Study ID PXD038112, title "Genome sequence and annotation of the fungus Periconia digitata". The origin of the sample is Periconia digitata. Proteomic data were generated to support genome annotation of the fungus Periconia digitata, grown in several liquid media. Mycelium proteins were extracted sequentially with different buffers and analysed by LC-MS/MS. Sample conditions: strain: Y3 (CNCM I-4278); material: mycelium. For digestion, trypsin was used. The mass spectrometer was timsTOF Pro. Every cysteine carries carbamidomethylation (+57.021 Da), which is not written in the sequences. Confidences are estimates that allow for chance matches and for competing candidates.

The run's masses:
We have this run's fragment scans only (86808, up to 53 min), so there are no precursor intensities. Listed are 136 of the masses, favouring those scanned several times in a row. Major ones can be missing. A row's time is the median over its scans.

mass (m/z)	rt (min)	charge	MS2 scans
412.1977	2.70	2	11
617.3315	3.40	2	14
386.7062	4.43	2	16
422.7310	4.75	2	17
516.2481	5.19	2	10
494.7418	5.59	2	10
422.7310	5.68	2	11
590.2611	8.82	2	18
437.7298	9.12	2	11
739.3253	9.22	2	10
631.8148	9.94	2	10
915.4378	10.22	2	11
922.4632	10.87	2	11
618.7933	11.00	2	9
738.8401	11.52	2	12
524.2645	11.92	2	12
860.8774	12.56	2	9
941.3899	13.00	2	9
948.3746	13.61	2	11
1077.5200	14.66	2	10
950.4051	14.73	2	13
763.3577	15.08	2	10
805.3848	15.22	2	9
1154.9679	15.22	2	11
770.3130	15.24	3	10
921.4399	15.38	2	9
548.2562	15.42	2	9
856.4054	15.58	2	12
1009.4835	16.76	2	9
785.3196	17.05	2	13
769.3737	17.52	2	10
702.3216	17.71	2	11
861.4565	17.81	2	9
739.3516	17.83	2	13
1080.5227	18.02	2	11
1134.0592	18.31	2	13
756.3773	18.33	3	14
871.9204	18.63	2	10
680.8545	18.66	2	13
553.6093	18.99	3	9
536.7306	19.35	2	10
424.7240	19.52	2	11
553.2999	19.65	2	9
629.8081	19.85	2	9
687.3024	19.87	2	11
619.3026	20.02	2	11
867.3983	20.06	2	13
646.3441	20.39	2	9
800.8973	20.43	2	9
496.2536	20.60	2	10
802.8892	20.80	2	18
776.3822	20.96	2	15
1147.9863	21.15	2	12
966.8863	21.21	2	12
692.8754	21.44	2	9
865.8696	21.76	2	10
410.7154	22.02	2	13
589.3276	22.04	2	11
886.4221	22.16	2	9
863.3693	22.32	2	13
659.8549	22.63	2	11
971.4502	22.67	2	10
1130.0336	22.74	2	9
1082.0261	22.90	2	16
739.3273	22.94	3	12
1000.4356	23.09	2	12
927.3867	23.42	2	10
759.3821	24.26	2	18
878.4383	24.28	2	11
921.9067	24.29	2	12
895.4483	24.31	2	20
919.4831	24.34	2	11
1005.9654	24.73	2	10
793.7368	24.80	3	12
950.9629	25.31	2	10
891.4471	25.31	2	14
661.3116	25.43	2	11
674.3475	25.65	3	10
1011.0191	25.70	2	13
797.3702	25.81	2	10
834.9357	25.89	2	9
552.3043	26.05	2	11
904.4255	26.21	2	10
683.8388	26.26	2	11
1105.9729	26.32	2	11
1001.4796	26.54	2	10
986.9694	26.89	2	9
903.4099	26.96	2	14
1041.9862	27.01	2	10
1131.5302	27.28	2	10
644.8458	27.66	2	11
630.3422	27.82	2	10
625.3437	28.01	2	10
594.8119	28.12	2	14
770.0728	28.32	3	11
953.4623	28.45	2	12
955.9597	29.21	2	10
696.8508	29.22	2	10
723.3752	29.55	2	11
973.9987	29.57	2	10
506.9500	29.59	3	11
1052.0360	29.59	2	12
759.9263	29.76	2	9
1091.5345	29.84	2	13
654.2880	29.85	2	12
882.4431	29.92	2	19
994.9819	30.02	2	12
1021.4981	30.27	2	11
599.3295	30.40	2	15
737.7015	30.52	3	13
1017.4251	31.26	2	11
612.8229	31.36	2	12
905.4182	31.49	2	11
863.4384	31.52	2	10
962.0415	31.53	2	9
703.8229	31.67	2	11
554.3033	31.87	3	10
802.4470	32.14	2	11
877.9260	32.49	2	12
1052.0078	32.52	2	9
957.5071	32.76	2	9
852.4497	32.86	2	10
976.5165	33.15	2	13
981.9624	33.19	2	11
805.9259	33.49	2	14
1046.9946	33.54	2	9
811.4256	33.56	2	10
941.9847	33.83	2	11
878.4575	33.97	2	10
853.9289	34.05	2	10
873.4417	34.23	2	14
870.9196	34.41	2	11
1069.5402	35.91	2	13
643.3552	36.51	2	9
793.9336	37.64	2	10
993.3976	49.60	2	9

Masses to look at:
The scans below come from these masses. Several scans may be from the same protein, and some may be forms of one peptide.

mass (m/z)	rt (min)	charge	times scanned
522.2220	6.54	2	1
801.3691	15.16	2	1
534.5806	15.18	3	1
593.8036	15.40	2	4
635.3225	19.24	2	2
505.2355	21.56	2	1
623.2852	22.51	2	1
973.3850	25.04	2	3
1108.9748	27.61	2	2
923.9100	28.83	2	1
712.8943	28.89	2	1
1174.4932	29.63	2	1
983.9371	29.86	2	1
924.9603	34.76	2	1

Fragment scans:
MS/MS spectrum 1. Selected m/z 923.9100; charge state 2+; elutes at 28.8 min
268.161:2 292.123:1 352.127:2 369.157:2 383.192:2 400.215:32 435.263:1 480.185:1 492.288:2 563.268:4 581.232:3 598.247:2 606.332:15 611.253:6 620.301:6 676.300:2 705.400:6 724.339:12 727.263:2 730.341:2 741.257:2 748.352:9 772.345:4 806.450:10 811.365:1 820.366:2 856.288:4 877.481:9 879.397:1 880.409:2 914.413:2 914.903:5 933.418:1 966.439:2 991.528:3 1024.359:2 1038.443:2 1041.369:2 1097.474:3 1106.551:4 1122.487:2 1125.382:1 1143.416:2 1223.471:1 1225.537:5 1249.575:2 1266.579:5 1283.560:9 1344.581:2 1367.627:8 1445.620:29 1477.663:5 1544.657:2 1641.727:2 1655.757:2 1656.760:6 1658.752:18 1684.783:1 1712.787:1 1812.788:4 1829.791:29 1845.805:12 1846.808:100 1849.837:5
Labelled peaks: y3+ at 435.263, y4+ at 492.288, y5+ at 606.332, y6+ at 705.400, y7+ at 806.450, y8+ at 877.481, y9+ at 991.528, y10+ at 1106.551, y11+ at 1266.579, y12+ at 1367.627, y13++ at 748.352, y14+ at 1658.752, b3+ at 352.127, b4+ at 480.185, b5+ at 581.232, b6+ at 741.257, b7+ at 856.288, b9+ at 1041.369, y11-NH3+ at 1249.575, y13-H2O+ at 1477.663, y14-NH3+ at 1641.727, b9-NH3+ at 1024.359, b10-NH3+ at 1125.382, b11-H2O+ at 1223.471, precursor-H2O++ at 914.903, precursor+ at 1846.808
Peptide: GMYQTCDNATVNGIFR
Reliability: confident, 99%
Alternatives: -

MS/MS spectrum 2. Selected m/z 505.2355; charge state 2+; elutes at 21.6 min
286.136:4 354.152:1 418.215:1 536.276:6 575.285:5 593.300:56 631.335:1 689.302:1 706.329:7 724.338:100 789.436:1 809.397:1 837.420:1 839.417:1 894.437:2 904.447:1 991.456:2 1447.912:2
Labelled peaks: y4+ at 536.276, y5+ at 593.300, y6+ at 724.338, y7+ at 837.420, y8+ at 894.437, b3+ at 286.136, y5-H2O+ at 575.285, y6-H2O+ at 706.329
Peptide: DGIMGTYPR
Reliability: confident, 99%
Alternatives: -

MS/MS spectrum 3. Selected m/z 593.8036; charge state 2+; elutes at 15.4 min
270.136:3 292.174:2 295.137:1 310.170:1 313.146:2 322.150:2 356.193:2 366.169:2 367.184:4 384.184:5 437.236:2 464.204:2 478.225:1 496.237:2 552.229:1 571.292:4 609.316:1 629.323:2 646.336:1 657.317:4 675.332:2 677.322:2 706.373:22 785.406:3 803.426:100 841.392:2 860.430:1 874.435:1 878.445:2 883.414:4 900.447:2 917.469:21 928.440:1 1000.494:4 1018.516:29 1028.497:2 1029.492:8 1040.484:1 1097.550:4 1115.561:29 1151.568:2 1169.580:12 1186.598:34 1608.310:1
Labelled peaks: y2+ at 310.170, y4+ at 496.237, y5+ at 609.316, y6+ at 706.373, y7+ at 803.426, y8+ at 917.469, y9+ at 1018.516, y10+ at 1115.561, b4+ at 384.184, b10+ at 1040.484, y4-H2O+ at 478.225, y7-H2O+ at 785.406, y8-NH3+ at 900.447, y9-H2O+ at 1000.494, y10-H2O+ at 1097.550, b4-H2O+ at 366.169, b5-NH3+ at 464.204, a4+ at 356.193, precursor+ at 1186.598, int PTN-H2O at 295.137, int PTN at 313.146, int PPIE at 437.236, int PPIEGY at 657.317
Peptide: APTNPPIEGYK
Reliability: confident, 99%
Alternatives: -

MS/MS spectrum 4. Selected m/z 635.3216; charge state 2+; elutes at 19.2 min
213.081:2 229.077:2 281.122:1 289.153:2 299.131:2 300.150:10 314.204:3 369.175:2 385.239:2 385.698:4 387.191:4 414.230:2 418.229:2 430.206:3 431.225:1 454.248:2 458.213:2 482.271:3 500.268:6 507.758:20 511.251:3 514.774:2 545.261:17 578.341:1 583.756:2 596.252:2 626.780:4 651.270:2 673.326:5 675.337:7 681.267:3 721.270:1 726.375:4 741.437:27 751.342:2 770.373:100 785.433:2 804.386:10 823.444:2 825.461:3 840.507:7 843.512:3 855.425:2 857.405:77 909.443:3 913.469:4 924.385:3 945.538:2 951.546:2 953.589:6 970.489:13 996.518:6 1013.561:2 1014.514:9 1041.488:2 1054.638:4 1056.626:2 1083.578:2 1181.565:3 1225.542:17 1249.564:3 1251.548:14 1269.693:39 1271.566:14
Labelled peaks: y5+ at 545.261, y6+ at 673.326, y7+ at 770.373, y7++ at 385.698, y8+ at 857.405, y9+ at 970.489, y10+ at 1083.578, b3+ at 300.150, b5+ at 500.268, y4-H2O+ at 430.206, y11-NH3+ at 1181.565, int LLS at 314.204
Peptide: ADLLSPQPSDAR
Reliability: confident, 99%
Alternatives: -

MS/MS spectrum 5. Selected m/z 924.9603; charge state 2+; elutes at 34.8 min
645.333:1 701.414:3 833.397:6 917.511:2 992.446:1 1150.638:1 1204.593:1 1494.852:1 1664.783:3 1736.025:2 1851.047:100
Labelled peaks: y8+ at 992.446, y10+ at 1204.593, y14+ at 1664.783, b6+ at 645.333
Peptide: ALPSEFLVNDNMTIER
Reliability: tentative, 60%
Alternatives: other (tentative, 40%)

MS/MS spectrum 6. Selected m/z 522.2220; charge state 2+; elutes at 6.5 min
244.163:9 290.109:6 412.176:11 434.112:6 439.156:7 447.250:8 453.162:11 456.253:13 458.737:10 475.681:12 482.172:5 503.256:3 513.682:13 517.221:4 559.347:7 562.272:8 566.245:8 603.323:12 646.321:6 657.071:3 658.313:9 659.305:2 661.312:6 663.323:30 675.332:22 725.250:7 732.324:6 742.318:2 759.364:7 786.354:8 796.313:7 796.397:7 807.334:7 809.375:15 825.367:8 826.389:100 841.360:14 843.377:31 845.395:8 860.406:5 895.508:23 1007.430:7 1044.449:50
Labelled peaks: y4+ at 447.250, y5+ at 562.272, y6+ at 663.323, y7+ at 826.389, b4+ at 482.172, y7-NH3+ at 809.375
Peptide: GCYTDSVNK
Reliability: confident, 98%
Alternatives: -

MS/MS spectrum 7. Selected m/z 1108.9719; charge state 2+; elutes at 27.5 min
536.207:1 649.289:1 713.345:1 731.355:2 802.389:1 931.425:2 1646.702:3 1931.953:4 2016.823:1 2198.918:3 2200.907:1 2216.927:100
Labelled peaks: y5+ at 536.207, y6+ at 649.289, y19+ at 2016.823, b8+ at 731.355, b9+ at 802.389, b10+ at 931.425, b8-H2O+ at 713.345, precursor+ at 2216.927
Peptide: LSADTATAAESDCQFLCGGDK
Reliability: fairly confident, 90%
Alternatives: -

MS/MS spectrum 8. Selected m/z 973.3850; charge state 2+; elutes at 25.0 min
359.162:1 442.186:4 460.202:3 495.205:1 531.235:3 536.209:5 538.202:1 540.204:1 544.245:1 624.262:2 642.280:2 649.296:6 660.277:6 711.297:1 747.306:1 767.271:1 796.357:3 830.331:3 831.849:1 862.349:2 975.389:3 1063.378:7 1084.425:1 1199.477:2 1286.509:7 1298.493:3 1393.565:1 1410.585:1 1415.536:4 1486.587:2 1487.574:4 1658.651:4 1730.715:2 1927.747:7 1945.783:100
Labelled peaks: y5+ at 536.209, y6+ at 649.296, y7+ at 796.357, y10+ at 1199.477, y11+ at 1286.509, y12+ at 1415.536, y13+ at 1486.587, y15+ at 1658.651, b5+ at 460.202, b6+ at 531.235, b7+ at 660.277, b8+ at 747.306, b9+ at 862.349, b13+ at 1410.585, y4-NH3+ at 359.162, b5-H2O+ at 442.186, b7-H2O+ at 642.280, b13-NH3+ at 1393.565, precursor+ at 1945.783
Peptide: DTATAAESDCQFLCGGDK
Reliability: confident, 99%
Alternatives: -

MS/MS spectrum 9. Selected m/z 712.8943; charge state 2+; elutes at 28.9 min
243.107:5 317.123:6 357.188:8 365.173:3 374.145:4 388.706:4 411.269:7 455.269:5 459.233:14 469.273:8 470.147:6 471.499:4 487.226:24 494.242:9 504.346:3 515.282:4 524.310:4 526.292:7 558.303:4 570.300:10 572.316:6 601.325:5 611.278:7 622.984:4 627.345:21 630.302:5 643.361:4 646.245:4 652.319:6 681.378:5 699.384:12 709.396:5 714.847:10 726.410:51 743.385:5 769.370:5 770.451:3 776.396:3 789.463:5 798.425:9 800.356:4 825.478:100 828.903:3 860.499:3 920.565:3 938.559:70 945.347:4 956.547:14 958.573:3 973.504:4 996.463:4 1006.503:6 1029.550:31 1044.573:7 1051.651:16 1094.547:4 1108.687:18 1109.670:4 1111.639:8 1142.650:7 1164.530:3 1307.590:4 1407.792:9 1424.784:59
Labelled peaks: y4+ at 455.269, y5+ at 526.292, y6+ at 627.345, y7+ at 726.410, y8+ at 825.478, y9+ at 938.559, y10+ at 1051.651, y11+ at 1108.687, b4+ at 317.123, b5+ at 374.145, b6+ at 487.226, b8+ at 699.384, y7-NH3+ at 709.396, y9-H2O+ at 920.565, b8-H2O+ at 681.378, a6+ at 459.233, precursor+ at 1424.784, int GGAG at 243.107
Peptide: MGGAGLIVVTAPNPK
Reliability: confident, 99%
Alternatives: -

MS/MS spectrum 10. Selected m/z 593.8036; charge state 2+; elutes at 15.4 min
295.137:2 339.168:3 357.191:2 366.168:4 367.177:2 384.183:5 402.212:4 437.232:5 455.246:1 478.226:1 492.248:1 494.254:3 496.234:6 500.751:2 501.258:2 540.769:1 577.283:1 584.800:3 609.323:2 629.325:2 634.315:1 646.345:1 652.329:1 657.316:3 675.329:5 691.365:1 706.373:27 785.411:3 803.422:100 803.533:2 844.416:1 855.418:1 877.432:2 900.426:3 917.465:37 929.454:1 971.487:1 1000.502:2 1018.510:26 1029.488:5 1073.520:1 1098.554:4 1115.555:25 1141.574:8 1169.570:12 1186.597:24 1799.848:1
The same precursor as scan 3 and at about the same time. Shared peaks include that scan's b4+, y4+, y5+, y6+, y7+, y8+, y9+ and y10+.
Labelled peaks: y4+ at 496.234, y5+ at 609.323, y6+ at 706.373, y7+ at 803.422, y7++ at 402.212, y8+ at 917.465, y9+ at 1018.510, y10+ at 1115.555, b4+ at 384.183, b7+ at 691.365, b9+ at 877.432, y4-H2O+ at 478.226, y7-H2O+ at 785.411, y8-NH3+ at 900.426, y9-H2O+ at 1000.502, y9-H2O++ at 500.751, b4-H2O+ at 366.168, precursor-H2O++ at 584.800, precursor+ at 1186.597, int PPIE at 437.232, int PPIEG at 494.254, int PPIEGY at 657.316
Peptide: APTNPPIEGYK
Reliability: confident, 99%
Alternatives: -

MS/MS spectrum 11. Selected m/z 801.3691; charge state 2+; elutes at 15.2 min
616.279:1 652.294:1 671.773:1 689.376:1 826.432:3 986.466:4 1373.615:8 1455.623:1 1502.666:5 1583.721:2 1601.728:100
Labelled peaks: y6+ at 689.376, y7+ at 826.432, y8+ at 986.466, y12+ at 1373.615, y13+ at 1502.666, b6+ at 616.279, b12++ at 671.773, b13+ at 1455.623, precursor+ at 1601.728
Peptide: VEACGVCHSDNLLK
Reliability: confident, 99%
Alternatives: -

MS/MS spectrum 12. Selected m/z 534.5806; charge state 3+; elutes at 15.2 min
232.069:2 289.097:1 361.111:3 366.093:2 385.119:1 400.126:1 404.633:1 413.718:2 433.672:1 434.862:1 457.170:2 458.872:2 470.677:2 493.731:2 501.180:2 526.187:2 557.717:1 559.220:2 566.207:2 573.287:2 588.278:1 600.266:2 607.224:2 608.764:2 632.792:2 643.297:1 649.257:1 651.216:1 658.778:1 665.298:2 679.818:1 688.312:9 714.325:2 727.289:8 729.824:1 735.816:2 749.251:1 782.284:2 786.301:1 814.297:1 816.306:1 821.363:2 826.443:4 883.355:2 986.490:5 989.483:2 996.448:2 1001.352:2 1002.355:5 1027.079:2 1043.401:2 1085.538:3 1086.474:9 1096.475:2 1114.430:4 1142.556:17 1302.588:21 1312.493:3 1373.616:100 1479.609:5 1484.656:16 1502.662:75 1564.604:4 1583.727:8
Same neutral mass as scan 11, in a different charge state and at about the same time. The peaks in common include that scan's y7+, y12+ and y13+.
Labelled peaks: y7+ at 826.443, y7++ at 413.718, y8+ at 986.490, y8++ at 493.731, y9+ at 1085.538, y10+ at 1142.556, y11+ at 1302.588, y12+ at 1373.616, y13+ at 1502.662, y11-NH3++ at 643.297, y13-H2O+ at 1484.656, int ACG at 289.097
Peptide: VEACGVCHSDNLLK
Reliability: confident, 99%
Alternatives: -

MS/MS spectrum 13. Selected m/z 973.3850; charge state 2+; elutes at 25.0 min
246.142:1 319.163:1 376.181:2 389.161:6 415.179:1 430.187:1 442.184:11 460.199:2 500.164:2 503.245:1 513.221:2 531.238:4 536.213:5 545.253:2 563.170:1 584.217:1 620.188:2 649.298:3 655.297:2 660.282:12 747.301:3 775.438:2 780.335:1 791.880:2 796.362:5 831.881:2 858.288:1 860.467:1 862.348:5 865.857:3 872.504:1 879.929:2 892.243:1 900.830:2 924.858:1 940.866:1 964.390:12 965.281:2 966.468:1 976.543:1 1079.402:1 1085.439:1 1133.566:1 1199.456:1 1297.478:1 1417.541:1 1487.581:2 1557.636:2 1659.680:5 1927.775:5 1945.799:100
The same precursor as scan 8 and at about the same time. The peaks in common include that scan's b5+, b6+, b7+, b8+, b9+, y5+, y6+ and y7+.
Labelled peaks: y3+ at 319.163, y4+ at 376.181, y5+ at 536.213, y6+ at 649.298, y7+ at 796.362, y14+ at 1557.636, b4+ at 389.161, b5+ at 460.199, b6+ at 531.238, b7+ at 660.282, b8+ at 747.301, b9+ at 862.348, b12+ at 1297.478, b6-H2O+ at 513.221, a6+ at 503.245, precursor-H2O++ at 964.390
Peptide: DTATAAESDCQFLCGGDK
Reliability: confident, 99%
Alternatives: -

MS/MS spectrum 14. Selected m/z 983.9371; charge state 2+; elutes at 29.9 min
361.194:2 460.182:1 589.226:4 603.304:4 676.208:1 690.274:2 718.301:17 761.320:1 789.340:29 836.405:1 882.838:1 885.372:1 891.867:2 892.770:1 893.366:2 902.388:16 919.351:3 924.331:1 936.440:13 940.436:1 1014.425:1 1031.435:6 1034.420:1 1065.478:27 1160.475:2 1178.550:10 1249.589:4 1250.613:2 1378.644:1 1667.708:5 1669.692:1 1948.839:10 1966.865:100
Labelled peaks: y5+ at 603.304, y8+ at 936.440, y9+ at 1065.478, y10+ at 1178.550, y11+ at 1249.589, y12+ at 1378.644, y14+ at 1667.708, y15++ at 891.867, b4+ at 460.182, b5+ at 589.226, b8+ at 902.388, b9+ at 1031.435, b10-H2O+ at 1160.475, precursor+ at 1966.865
Peptide: ALDCEEAIEFADNQDVK
Reliability: confident, 99%
Alternatives: -

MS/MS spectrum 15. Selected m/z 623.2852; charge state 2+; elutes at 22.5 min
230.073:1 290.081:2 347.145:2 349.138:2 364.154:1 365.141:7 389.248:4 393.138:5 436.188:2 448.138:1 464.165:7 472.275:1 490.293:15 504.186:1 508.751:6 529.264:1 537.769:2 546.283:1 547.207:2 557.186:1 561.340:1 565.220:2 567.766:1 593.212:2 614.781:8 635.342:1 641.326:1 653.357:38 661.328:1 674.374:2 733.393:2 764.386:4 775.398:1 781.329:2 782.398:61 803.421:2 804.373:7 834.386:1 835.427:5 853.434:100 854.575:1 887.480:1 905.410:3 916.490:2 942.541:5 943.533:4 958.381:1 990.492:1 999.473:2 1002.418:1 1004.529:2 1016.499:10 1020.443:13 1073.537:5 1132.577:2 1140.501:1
Labelled peaks: y3+ at 389.248, y4+ at 490.293, y5+ at 653.357, y6+ at 782.398, y7+ at 853.434, y8+ at 1016.499, y8++ at 508.751, b3+ at 230.073, b4+ at 393.138, b6+ at 593.212, b9+ at 958.381, y5-H2O+ at 635.342, y6-H2O+ at 764.386, y7-H2O+ at 835.427, y8-NH3+ at 999.473, a4+ at 365.141, a6+ at 565.220, precursor-NH3++ at 614.781
Peptide: DGGYAEYTTIR
Reliability: confident, 99%
Alternatives: -

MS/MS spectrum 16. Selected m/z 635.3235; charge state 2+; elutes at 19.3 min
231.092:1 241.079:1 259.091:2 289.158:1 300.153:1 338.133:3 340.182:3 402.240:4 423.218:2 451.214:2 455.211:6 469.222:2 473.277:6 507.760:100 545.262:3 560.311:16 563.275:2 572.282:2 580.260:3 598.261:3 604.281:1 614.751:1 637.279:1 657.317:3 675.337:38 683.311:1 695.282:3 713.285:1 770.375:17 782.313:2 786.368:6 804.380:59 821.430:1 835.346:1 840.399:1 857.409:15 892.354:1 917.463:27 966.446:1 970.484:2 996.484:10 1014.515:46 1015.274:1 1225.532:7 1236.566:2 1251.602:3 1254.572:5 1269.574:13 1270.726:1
The same precursor as scan 4 and at about the same time. The peaks in common include scan 4's b3+, y5+, y7+, y8+ and y9+.
Labelled peaks: y5+ at 545.262, y7+ at 770.375, y8+ at 857.409, y9+ at 970.484, b3+ at 300.153
Peptide: ADLLSPQPSDAR
Reliability: fairly confident, 90%
Alternatives: -

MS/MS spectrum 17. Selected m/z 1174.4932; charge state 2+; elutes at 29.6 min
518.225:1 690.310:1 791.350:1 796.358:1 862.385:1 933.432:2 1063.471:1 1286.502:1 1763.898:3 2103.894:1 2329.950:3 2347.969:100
Against scan 8, the neutral mass is about 402.22 Da heavier. The peaks in common include that scan's y7+ and y11+. Moved by the same mass: scan 8's b6+ to 933.432 (b10+ here).
Labelled peaks: y7+ at 796.358, y11+ at 1286.502, y20+ at 2103.894, b5+ at 518.225, b7+ at 690.310, b8+ at 791.350, b9+ at 862.385, b10+ at 933.432, precursor+ at 2347.969
Peptide: MLSADTATAAESDCQFLCGGDK
Reliability: fairly confident, 90%
Alternatives: -

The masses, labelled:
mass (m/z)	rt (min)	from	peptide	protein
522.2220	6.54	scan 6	GCYTDSVNK	Uncharacterized protein (A0A9W4UDH1)
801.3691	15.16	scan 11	VEACGVCHSDNLLK	Enoyl reductase (ER) domain-containing protein (A0A9W4XTI4)
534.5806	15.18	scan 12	VEACGVCHSDNLLK	Enoyl reductase (ER) domain-containing protein (A0A9W4XTI4)
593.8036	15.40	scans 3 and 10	APTNPPIEGYK	Uncharacterized protein (A0A9W4UDH1)
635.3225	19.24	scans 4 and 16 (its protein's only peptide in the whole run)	ADLLSPQPSDAR	SEC7 domain-containing protein (A0A9W4ULX6) (rests on one peptide)
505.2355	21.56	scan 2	DGIMGTYPR	Enoyl reductase (ER) domain-containing protein (A0A9W4XTI4)
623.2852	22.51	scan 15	DGGYAEYTTIR	Enoyl reductase (ER) domain-containing protein (A0A9W4XTI4)
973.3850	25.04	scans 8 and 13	DTATAAESDCQFLCGGDK	Uncharacterized protein (A0A9W4UDH1)
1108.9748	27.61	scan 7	LSADTATAAESDCQFLCGGDK	Uncharacterized protein (A0A9W4UDH1)
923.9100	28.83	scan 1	GMYQTCDNATVNGIFR	Enoyl reductase (ER) domain-containing protein (A0A9W4XTI4)
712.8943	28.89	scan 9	MGGAGLIVVTAPNPK	Enoyl reductase (ER) domain-containing protein (A0A9W4XTI4)
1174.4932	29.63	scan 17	MLSADTATAAESDCQFLCGGDK	Uncharacterized protein (A0A9W4UDH1)
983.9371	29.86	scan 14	ALDCEEAIEFADNQDVK	Enoyl reductase (ER) domain-containing protein (A0A9W4XTI4)
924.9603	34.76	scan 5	ALPSEFLVNDNMTIER (uncertain)	Uncharacterized protein (A0A9W4UDH1), if the peptide is right

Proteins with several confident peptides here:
- Scans 1, 2, 9, 11, 12, 14 and 15: 6 peptides of Enoyl reductase (ER) domain-containing protein (PDIGIT_LOCUS5324, A0A9W4XTI4). These scans cover residues 40-62, 106-132, 232-246 and 292-308 of its 340 residues.
- Scans 3, 6, 7, 8, 10, 13 and 17: 5 peptides of Uncharacterized protein (PDIGIT_LOCUS7240, A0A9W4UDH1). These scans cover residues 752-762, 765-773 and 814-835 of its 852 residues. Scan 5 may belong here too.